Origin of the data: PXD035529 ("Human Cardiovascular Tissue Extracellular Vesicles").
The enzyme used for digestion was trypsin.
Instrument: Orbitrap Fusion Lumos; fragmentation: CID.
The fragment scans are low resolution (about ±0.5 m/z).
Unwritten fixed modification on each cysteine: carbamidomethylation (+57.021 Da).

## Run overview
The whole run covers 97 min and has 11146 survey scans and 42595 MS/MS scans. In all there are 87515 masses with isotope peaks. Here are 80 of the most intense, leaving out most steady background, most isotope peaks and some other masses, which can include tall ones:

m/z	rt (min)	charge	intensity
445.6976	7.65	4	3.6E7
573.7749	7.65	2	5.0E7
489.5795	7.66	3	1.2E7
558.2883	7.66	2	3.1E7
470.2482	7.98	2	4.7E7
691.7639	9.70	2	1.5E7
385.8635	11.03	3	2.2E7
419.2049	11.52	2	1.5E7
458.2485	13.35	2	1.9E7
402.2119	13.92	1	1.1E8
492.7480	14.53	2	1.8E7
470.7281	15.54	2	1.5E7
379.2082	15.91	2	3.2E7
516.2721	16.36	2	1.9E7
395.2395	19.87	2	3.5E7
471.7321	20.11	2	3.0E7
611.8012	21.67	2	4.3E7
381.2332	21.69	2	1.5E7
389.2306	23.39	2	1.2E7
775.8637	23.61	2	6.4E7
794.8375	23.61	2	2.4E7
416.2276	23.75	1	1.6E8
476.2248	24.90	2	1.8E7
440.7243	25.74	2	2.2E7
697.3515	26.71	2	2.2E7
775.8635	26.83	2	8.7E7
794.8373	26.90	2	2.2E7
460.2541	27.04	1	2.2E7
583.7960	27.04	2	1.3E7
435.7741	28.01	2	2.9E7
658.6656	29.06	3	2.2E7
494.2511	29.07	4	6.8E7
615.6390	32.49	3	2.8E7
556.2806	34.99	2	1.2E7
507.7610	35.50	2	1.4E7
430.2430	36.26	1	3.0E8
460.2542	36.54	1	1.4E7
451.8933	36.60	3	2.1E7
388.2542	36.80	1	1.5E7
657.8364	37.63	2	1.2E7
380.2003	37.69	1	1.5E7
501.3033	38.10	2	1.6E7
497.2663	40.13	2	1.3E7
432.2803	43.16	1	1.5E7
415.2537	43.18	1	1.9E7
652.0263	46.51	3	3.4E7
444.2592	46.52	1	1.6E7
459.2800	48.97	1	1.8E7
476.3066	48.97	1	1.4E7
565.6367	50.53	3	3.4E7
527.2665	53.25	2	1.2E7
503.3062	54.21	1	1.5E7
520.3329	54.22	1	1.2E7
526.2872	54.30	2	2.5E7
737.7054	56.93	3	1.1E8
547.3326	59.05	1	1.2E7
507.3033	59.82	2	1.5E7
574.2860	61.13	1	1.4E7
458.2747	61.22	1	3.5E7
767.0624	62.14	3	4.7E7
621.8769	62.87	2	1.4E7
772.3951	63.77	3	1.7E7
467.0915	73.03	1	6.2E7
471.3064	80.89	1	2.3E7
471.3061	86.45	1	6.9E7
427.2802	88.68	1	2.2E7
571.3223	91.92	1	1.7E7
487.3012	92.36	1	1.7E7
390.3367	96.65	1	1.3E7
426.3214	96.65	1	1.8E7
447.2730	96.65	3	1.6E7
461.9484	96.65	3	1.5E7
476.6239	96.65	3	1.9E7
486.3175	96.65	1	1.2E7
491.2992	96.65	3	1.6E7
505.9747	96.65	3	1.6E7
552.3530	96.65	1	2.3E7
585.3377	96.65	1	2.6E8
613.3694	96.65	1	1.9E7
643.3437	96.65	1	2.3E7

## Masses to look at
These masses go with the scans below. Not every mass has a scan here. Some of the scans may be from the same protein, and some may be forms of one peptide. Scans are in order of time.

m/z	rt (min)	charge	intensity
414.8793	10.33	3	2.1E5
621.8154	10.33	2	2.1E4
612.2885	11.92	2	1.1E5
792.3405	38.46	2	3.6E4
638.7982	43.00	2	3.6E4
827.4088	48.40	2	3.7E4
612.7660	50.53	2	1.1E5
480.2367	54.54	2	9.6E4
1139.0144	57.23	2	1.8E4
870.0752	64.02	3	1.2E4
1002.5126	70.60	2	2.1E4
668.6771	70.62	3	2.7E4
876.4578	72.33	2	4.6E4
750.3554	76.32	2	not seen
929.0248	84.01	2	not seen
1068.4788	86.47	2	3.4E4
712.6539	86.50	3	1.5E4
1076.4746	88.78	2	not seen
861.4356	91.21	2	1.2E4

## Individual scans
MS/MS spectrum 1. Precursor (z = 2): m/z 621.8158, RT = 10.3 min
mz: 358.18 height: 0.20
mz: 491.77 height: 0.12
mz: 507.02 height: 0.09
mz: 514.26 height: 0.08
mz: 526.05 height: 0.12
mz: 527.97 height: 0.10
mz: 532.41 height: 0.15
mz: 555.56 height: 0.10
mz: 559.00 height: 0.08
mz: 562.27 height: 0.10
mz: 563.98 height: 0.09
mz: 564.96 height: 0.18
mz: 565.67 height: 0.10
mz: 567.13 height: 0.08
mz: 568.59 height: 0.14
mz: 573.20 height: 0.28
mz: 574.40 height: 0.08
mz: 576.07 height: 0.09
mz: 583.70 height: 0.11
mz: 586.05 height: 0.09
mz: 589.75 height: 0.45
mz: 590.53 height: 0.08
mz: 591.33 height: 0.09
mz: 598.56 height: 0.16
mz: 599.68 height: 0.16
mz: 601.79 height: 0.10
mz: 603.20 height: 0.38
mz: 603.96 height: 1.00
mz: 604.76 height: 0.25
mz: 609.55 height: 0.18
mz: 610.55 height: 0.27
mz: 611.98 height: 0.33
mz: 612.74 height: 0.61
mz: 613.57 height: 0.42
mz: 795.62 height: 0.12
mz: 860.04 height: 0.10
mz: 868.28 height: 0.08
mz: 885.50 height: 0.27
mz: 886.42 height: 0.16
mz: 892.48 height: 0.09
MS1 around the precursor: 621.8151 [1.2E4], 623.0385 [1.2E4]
Rank 1: GGVHYNSGIPNK, probability 99%
From: Neutral metalloproteinase (nprA, A0A0S3Q276, Hathewaya histolytica)
Matched peaks: y3 (358.18); b5 (514.26); y10++ (564.96); prec-H2O++ (612.74); b9-NH3 (868.28); b9 (885.50); b9 isotope (886.42); y8 (892.48)

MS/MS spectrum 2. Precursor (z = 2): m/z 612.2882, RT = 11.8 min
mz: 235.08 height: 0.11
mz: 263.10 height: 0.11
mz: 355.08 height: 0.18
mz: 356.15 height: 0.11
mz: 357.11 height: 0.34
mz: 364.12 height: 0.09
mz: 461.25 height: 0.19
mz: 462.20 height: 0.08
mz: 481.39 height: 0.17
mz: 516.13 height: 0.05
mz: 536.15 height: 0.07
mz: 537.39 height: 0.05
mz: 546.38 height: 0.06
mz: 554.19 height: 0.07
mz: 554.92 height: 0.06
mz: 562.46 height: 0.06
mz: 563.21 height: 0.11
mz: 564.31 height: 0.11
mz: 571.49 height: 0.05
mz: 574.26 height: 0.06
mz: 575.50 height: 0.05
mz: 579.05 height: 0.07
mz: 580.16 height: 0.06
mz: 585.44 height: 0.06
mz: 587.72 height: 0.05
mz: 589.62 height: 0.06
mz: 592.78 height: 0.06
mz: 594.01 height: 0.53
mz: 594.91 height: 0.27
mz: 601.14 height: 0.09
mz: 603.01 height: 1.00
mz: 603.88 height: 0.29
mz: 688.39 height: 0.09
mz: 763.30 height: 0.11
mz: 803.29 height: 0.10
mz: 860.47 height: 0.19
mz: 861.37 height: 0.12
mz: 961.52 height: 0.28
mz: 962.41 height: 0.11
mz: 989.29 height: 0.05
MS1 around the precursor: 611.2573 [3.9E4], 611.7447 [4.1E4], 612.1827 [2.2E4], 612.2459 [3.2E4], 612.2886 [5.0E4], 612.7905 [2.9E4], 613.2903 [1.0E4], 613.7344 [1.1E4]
Rank 1: M[Dioxidation]VTGDNINTAR, probability 85%
From: Plasma membrane calcium-transporting ATPase 4 (ATP2B4, P23634) (or a close relative)
Matched peaks: a2 (235.08); b2 (263.10); b3 (364.12); y4 (461.25); y4 isotope (462.20); y9++ (481.39); b5 (536.15); y5 (574.26); prec-H2O++ (603.01); y6 (688.39); b7 (763.30); y7 (803.29); y8 (860.47); y8 isotope (861.37); y9 (961.52); y9 isotope (962.41)

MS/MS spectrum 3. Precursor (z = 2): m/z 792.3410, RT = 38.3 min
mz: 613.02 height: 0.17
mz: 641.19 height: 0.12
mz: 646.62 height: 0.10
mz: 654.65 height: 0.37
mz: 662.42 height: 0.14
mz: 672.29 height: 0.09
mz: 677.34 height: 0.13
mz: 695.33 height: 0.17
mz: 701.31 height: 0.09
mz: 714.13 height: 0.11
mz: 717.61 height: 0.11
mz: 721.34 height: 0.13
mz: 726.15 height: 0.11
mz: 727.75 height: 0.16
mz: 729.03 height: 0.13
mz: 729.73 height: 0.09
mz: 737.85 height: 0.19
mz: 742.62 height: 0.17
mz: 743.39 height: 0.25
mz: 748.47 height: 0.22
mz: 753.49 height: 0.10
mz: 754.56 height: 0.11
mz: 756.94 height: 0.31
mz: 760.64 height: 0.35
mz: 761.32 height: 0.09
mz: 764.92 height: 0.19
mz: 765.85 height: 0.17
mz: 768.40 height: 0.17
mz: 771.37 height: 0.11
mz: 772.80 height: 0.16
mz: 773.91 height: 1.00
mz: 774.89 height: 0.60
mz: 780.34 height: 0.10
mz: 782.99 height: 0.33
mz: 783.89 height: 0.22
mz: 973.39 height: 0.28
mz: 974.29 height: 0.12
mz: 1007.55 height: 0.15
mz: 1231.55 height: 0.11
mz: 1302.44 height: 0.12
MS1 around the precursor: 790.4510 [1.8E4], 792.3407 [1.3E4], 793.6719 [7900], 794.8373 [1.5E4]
Rank 1: APLAEEWDNM[Dioxidation]TM[Oxidation]K, probability 35%
From: Amine oxidase [flavin-containing] B (MAOB, P27338), if the peptide is right
Matched peaks: y5 (672.29); y12++ (756.94); prec-H2O++ (782.99); y7 (973.39); y7 isotope (974.29); y9 (1231.55); y10 (1302.44)

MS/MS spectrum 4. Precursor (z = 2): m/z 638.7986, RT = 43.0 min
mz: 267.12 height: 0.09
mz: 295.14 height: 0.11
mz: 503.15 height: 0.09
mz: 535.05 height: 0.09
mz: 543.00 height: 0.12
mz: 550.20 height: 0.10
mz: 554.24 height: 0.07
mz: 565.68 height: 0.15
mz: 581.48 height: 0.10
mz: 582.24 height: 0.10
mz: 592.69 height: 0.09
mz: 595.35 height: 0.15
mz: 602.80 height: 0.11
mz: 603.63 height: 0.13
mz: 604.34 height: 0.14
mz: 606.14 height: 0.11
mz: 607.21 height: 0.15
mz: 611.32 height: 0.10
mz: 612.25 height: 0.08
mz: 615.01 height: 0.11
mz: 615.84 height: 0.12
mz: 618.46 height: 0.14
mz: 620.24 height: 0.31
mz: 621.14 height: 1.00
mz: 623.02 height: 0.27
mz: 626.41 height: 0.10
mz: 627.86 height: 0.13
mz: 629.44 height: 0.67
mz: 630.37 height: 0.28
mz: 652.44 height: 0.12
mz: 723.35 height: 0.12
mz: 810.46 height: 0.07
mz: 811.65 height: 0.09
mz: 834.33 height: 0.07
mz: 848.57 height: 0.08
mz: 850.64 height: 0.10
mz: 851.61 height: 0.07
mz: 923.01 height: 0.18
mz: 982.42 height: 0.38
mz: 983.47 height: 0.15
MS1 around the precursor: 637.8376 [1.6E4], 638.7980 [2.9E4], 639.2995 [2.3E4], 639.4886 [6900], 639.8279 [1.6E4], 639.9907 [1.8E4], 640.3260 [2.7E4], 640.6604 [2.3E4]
Rank 1: FFGDSAASM[Dioxidation]AIK, probability 85%
From: Hypoxia up-regulated protein 1 (HYOU1, Q9Y4L1)
Matched peaks: a2 (267.12); b2 (295.14); b5 (554.24); y5 (581.48); b6-H2O (607.21); prec-H2O++ (629.44); y6 (652.44); y7 (723.35); y8 (810.46); y10 (982.42); y10 isotope (983.47)

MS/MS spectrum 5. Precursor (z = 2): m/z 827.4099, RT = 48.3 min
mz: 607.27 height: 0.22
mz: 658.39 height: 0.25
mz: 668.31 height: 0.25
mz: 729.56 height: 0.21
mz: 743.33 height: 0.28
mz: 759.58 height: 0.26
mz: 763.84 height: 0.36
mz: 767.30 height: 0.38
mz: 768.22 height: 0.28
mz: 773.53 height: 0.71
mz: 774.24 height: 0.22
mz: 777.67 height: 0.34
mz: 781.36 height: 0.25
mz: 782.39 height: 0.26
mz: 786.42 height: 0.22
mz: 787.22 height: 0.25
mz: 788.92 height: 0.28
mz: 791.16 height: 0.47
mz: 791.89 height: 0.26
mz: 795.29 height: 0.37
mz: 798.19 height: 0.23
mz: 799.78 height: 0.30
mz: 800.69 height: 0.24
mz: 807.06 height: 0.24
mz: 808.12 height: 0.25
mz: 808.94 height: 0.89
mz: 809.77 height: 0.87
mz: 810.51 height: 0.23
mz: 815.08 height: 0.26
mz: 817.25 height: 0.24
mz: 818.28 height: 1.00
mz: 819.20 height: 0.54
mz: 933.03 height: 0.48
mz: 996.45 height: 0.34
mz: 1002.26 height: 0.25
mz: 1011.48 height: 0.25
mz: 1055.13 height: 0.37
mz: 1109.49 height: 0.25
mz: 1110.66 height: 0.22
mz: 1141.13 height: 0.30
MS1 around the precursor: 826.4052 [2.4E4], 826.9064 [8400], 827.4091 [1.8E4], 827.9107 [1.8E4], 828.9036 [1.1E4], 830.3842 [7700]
Rank 1: DNTTLLTQVQTTM[Dioxidation]R, probability 35%
From: Dynactin subunit 2 (DCTN2, Q13561), if the peptide is right
Matched peaks: b6 (658.39); y5 (668.31); y6 (767.30); prec-H2O++ (818.28); y8 (996.45); y9 (1109.49); y9 isotope (1110.66)

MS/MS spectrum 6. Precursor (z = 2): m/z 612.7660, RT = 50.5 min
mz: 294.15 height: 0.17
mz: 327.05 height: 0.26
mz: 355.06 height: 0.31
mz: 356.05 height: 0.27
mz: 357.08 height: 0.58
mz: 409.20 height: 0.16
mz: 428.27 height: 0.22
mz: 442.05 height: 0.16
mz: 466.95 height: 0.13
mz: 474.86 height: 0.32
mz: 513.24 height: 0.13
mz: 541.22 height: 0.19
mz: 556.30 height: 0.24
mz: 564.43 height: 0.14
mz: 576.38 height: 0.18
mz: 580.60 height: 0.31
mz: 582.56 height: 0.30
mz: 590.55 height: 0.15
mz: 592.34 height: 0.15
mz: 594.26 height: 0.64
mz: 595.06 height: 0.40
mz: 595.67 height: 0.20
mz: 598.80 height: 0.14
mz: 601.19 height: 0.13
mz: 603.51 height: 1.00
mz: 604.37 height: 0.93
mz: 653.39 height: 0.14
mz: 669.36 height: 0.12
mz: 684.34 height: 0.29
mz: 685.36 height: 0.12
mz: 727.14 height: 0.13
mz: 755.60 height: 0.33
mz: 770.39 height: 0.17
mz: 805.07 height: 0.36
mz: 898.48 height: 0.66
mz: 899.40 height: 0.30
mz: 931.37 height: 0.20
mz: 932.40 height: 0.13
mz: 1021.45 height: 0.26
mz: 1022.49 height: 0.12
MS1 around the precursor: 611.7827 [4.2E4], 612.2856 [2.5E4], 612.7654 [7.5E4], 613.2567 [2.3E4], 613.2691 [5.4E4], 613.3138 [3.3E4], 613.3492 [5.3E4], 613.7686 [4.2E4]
Rank 1: YM[Dioxidation]DVQFDFK, probability 85%
From: Unconventional myosin-Ic (MYO1C, O00159)
Matched peaks: y2 (294.15); b2 (327.05); y3 (409.20); b3 (442.05); a4 (513.24); b4 (541.22); y4 (556.30); prec-H2O++ (603.51); b5 (669.36); y5 (684.34); y5 isotope (685.36); y7 (898.48); y7 isotope (899.40); b7 (931.37); b7 isotope (932.40)

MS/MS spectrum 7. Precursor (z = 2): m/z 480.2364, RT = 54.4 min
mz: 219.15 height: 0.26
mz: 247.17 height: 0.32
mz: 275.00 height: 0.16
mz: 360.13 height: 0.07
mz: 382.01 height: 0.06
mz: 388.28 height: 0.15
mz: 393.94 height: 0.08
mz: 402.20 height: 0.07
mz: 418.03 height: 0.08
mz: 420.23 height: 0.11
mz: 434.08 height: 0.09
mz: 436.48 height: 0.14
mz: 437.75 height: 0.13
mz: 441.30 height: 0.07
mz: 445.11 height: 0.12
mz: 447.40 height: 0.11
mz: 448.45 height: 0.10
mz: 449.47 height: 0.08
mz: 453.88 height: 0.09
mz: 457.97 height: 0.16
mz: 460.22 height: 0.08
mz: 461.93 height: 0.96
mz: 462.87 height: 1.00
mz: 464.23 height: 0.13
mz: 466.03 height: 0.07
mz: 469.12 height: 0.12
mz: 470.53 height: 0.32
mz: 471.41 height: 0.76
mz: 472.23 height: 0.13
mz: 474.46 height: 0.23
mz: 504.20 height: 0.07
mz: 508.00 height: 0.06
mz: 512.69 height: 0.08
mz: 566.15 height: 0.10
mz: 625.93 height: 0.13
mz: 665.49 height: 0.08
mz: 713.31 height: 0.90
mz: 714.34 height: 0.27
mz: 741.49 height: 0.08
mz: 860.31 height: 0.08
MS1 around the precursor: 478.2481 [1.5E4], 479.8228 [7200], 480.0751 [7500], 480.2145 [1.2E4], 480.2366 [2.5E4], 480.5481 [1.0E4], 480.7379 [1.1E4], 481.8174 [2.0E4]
Rank 1: VFFDLM[Dioxidation]R, probability 85%
From: Ras-related protein Ral-B (RALB, P11234) (or a close relative)
Matched peaks: a2 (219.15); b2 (247.17); prec-H2O++ (471.41); y4 (566.15); y5 (713.31); y5 isotope (714.34); y6 (860.31)

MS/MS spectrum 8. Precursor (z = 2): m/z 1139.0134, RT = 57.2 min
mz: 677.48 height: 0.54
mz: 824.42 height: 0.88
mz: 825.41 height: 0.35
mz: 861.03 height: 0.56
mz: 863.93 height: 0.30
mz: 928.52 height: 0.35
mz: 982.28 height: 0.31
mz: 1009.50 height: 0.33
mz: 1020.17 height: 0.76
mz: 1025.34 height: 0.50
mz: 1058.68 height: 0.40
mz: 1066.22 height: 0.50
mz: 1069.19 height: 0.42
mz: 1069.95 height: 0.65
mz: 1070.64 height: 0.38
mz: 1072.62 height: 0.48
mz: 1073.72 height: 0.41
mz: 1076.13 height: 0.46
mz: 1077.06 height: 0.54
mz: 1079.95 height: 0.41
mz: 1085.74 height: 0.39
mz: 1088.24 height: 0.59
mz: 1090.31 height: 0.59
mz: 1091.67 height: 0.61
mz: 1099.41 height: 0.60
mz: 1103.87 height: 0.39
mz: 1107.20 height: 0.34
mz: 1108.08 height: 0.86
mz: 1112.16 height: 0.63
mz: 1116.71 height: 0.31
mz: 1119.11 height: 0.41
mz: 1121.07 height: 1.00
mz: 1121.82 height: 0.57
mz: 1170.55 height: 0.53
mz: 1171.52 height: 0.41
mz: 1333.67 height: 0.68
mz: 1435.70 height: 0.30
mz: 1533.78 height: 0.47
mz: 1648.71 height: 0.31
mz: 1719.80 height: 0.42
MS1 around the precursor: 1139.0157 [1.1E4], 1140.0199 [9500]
Rank 1: DLNSQADSLM[Dioxidation]TSSAFDTSQVK, probability 90%
From: Spectrin alpha chain, non-erythrocytic 1 (SPTAN1, Q13813)
Matched peaks: y6 (677.48); y7 (824.42); y7 isotope (825.41); y11 (1170.55); y11 isotope (1171.52); y12 (1333.67); y14 (1533.78); y15 (1648.71); y16 (1719.80)

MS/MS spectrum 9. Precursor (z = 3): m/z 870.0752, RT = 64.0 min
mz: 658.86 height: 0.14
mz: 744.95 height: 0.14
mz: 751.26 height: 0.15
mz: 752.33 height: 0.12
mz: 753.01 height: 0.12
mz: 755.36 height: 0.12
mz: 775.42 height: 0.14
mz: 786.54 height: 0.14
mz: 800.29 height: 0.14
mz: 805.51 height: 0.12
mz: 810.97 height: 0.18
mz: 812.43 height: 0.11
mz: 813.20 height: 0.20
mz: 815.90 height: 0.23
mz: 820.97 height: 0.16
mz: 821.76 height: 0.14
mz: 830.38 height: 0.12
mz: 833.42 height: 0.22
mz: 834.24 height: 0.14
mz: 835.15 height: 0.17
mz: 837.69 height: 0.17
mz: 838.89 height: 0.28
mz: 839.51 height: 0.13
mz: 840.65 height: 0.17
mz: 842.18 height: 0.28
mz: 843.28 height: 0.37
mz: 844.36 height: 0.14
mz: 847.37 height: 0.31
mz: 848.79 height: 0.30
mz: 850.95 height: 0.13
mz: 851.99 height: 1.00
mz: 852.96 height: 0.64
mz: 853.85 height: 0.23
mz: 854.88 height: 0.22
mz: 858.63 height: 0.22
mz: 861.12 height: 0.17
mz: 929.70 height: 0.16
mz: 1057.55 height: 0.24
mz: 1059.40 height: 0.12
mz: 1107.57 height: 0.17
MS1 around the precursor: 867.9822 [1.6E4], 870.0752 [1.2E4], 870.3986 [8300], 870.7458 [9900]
Rank 1: YTEHSTVGLAQQWDQLDQLGM[Dioxidation]R, probability 35%
From: Spectrin alpha chain, non-erythrocytic 1 (SPTAN1, Q13813), if the peptide is right
Matched peaks: y6 (751.26); y12++ (775.42); y13++ (810.97); y7-NH3 or a8 (847.37); b16++ (929.70); b10 (1059.40); y9 or b19++ (1107.57)

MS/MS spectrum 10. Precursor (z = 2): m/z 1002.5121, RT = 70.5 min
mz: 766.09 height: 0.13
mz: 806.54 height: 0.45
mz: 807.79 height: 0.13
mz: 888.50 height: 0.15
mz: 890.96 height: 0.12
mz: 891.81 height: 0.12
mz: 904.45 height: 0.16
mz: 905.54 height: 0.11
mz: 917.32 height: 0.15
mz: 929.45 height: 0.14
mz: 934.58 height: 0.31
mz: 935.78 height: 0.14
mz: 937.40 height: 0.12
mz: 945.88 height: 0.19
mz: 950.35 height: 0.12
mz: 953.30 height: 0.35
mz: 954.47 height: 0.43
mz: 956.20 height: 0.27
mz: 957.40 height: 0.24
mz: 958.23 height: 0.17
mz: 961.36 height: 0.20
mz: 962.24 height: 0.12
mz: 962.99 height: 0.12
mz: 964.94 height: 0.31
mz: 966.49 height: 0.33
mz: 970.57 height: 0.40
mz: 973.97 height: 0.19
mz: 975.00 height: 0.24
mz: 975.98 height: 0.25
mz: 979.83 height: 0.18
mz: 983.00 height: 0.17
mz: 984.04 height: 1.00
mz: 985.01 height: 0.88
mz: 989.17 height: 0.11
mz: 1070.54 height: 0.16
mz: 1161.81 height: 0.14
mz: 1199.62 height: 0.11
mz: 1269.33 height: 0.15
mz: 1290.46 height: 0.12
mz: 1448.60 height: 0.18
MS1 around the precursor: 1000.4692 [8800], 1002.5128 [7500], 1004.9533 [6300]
Rank 1: GSLVQASEANLQAAQDFVR, probability 90%
From: Inter-alpha-trypsin inhibitor heavy chain H1 (ITIH1, P19827)
Matched peaks: y7 (806.54); y8 (934.58); y8 isotope (935.78); y18++ (973.97); b11 (1070.54); y10 (1161.81); y13 (1448.60)

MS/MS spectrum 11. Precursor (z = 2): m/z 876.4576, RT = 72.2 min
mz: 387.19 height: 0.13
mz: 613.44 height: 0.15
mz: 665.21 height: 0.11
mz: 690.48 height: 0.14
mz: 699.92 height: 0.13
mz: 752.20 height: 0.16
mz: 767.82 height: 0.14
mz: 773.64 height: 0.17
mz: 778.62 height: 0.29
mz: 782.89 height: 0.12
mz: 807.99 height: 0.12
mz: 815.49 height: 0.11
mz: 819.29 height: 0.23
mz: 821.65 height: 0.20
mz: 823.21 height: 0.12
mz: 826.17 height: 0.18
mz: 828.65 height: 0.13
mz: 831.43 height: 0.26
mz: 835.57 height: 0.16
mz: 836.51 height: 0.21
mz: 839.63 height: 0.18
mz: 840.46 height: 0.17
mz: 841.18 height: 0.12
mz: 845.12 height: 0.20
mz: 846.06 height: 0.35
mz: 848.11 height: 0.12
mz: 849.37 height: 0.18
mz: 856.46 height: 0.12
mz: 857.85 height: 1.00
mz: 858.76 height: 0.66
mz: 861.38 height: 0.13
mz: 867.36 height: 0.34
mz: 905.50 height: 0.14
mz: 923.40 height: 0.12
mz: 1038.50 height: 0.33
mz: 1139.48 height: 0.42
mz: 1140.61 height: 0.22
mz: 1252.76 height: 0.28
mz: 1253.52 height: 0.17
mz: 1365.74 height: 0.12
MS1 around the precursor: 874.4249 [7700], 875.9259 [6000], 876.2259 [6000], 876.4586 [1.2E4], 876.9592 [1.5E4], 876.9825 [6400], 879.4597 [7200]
Rank 1: ASDIILTDDNFTSIVK, probability 90%
From: Plasma membrane calcium-transporting ATPase 4 (ATP2B4, P23634) (or a close relative)
Matched peaks: b4 (387.19); b6 (613.44); y15++ (841.18); prec-H2O++ (867.36); y8-H2O (905.50); y8 (923.40); y9 (1038.50); y10 (1139.48); y10 isotope (1140.61); y11 (1252.76); y12 (1365.74)

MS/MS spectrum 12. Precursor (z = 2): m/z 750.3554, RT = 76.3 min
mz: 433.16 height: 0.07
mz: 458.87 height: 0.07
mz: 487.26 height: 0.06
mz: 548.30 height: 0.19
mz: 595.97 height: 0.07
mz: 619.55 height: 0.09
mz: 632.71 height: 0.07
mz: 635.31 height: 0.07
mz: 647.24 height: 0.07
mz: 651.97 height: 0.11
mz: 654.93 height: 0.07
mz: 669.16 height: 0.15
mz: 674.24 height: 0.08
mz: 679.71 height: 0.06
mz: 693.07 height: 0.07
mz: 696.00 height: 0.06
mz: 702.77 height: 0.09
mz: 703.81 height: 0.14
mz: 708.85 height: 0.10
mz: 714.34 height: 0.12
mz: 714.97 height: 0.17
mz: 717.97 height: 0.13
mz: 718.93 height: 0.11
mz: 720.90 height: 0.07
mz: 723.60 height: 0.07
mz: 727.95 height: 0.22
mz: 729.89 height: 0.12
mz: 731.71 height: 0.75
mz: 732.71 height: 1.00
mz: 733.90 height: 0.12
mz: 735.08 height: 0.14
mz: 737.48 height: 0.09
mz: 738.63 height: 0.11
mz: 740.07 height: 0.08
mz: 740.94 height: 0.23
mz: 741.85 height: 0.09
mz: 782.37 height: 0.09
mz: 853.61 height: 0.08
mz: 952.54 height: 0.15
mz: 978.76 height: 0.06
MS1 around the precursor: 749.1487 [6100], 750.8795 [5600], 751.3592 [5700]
Rank 1: TAFISDFAVTADGNA, probability 85%
From: Inter-alpha-trypsin inhibitor heavy chain H1 (ITIH1, P19827)
Matched peaks: b4 (433.16); y6 (548.30); b6 (635.31); y7 (647.24); b7 (782.37); b8 (853.61); b9 (952.54)

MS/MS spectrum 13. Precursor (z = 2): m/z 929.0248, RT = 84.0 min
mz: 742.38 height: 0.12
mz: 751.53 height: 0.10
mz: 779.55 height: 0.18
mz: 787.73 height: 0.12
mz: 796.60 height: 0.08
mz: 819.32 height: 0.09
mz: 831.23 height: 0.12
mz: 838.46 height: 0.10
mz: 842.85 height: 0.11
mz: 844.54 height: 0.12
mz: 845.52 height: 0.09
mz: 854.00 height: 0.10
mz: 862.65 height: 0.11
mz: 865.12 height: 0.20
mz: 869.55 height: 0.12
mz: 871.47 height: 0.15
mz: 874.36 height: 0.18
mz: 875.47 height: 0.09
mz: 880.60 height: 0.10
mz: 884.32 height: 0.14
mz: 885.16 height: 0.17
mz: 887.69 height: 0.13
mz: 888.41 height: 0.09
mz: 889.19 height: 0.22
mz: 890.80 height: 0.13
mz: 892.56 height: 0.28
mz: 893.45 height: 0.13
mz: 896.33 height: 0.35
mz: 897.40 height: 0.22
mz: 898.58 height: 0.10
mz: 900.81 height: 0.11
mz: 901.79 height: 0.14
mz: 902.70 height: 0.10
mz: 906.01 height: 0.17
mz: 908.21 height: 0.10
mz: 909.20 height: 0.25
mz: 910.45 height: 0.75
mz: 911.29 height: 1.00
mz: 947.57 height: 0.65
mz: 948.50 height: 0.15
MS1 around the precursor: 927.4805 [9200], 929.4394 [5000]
Rank 1: not identified

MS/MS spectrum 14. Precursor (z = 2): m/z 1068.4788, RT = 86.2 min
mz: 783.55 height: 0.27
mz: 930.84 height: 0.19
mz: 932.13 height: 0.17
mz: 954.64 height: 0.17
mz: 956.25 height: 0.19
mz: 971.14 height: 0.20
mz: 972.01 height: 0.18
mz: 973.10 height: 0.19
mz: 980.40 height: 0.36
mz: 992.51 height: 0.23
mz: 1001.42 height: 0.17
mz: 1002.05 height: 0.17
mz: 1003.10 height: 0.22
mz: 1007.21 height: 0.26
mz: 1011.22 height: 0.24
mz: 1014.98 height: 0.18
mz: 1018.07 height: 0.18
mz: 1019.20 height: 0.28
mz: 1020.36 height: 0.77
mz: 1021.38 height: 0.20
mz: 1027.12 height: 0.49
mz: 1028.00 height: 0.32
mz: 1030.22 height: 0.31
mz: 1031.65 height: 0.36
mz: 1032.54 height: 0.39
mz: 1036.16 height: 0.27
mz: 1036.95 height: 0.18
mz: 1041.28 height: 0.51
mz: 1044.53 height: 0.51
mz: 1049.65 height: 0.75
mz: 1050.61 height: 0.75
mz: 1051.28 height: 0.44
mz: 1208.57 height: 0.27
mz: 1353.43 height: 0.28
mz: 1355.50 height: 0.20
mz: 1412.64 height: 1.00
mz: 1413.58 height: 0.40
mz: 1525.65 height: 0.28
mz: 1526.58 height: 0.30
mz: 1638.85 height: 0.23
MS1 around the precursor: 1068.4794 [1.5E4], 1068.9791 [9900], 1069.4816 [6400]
Rank 1: GPDDILLGM[Oxidation]FYDTDDASFK, probability 90%
From: CD302 antigen (CD302, Q8IX05) (or a close relative)
Matched peaks: y7 (783.55); y10 (1208.57); b12 (1353.43); y11 (1355.50); y12 (1412.64); y12 isotope (1413.58); y13 (1525.65); y13 isotope (1526.58); y14 (1638.85)

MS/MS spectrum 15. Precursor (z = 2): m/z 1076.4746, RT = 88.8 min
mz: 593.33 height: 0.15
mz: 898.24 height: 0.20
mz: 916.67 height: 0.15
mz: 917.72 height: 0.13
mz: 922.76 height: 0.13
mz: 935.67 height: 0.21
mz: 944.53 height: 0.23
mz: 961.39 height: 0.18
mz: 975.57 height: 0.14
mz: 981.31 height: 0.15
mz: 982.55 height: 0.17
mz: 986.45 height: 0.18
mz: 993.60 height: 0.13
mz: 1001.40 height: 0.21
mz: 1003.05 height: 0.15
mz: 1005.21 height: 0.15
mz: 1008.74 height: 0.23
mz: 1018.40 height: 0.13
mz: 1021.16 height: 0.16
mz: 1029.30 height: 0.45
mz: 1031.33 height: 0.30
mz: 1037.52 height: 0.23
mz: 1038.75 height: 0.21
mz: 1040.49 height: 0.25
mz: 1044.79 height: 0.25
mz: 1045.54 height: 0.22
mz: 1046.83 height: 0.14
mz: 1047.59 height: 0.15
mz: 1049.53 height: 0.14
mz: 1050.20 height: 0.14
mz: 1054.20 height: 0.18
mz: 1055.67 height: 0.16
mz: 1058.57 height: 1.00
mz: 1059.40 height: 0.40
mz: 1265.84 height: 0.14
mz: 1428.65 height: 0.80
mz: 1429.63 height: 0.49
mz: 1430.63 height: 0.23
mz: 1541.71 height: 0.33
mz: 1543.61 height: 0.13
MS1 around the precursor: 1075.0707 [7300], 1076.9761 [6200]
Rank 1: GPDDILLGM[Dioxidation]FYDTDDASFK, probability 40%
From: CD302 antigen (CD302, Q8IX05) (or a close relative), if the peptide is right
Matched peaks: b6-H2O (593.33); y8 (898.24); b9 (944.53); y12 (1428.65); y12 isotope (1429.63); y13 (1541.71)

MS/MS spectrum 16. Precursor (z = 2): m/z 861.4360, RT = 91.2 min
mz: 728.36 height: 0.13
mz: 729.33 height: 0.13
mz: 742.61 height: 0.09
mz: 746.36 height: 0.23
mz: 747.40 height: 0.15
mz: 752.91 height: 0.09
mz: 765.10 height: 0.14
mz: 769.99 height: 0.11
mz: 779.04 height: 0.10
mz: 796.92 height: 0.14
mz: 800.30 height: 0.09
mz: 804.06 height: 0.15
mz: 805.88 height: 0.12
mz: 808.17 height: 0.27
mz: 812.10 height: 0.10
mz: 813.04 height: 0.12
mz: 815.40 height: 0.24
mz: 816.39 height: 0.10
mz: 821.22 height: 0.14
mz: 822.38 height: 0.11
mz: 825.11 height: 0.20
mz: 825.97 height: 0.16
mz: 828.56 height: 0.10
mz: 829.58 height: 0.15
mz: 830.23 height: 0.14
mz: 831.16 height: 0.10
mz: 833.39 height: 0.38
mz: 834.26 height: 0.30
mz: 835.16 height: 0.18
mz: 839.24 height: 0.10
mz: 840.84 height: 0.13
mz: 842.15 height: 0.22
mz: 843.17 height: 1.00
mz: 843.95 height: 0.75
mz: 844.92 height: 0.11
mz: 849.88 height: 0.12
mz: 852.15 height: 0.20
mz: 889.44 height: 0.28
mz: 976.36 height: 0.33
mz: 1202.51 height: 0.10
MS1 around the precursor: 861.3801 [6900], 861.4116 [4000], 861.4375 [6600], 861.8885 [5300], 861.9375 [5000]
Rank 1: YTIAALLSPYSYSTTA, probability 60%
From: Transthyretin (TTR, P02766), if the peptide is right
Matched peaks: b7-H2O (728.36); b7 (746.36); b8-H2O (815.40); b8-H2O isotope (816.39); b8 (833.39); y8 (889.44); y9 (976.36); y11 (1202.51)

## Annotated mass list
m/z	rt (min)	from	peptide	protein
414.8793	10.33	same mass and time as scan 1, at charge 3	GGVHYNSGIPNK	nprA
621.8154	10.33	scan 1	GGVHYNSGIPNK	nprA
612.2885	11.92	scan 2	M[Dioxidation]VTGDNINTAR	ATP2B4 (or a close relative)
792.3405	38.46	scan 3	APLAEEWDNM[Dioxidation]TM[Oxidation]K (only a guess)	MAOB, if the peptide is right
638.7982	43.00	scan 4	FFGDSAASM[Dioxidation]AIK	HYOU1
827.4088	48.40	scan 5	DNTTLLTQVQTTM[Dioxidation]R (only a guess)	DCTN2, if the peptide is right
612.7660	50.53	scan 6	YM[Dioxidation]DVQFDFK	MYO1C
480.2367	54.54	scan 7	VFFDLM[Dioxidation]R	RALB (or a close relative)
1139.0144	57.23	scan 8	DLNSQADSLM[Dioxidation]TSSAFDTSQVK	SPTAN1
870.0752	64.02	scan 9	YTEHSTVGLAQQWDQLDQLGM[Dioxidation]R (only a guess)	SPTAN1, if the peptide is right
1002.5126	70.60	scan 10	GSLVQASEANLQAAQDFVR	ITIH1
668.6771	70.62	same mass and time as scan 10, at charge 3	GSLVQASEANLQAAQDFVR	ITIH1
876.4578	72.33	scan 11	ASDIILTDDNFTSIVK	ATP2B4 (or a close relative)
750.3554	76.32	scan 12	TAFISDFAVTADGNA	ITIH1
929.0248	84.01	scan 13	unknown	-
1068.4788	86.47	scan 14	GPDDILLGM[Oxidation]FYDTDDASFK	CD302 (or a close relative)
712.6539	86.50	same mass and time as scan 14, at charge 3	GPDDILLGM[Oxidation]FYDTDDASFK	CD302 (or a close relative)
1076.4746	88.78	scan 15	GPDDILLGM[Dioxidation]FYDTDDASFK (only a guess)	CD302 (or a close relative), if the peptide is right
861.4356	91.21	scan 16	YTIAALLSPYSYSTTA (uncertain)	TTR, if the peptide is right

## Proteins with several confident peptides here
- Scans 2 and 11: 2 peptides of Plasma membrane calcium-transporting ATPase 4 (ATP2B4, P23634). These scans cover residues 694-704 and 813-828 of its 1241 residues. Each could also come from a close relative.
- Scans 10 and 12: 2 peptides of Inter-alpha-trypsin inhibitor heavy chain H1 (ITIH1, P19827). These scans cover residues 94-108 and 342-360 of its 911 residues.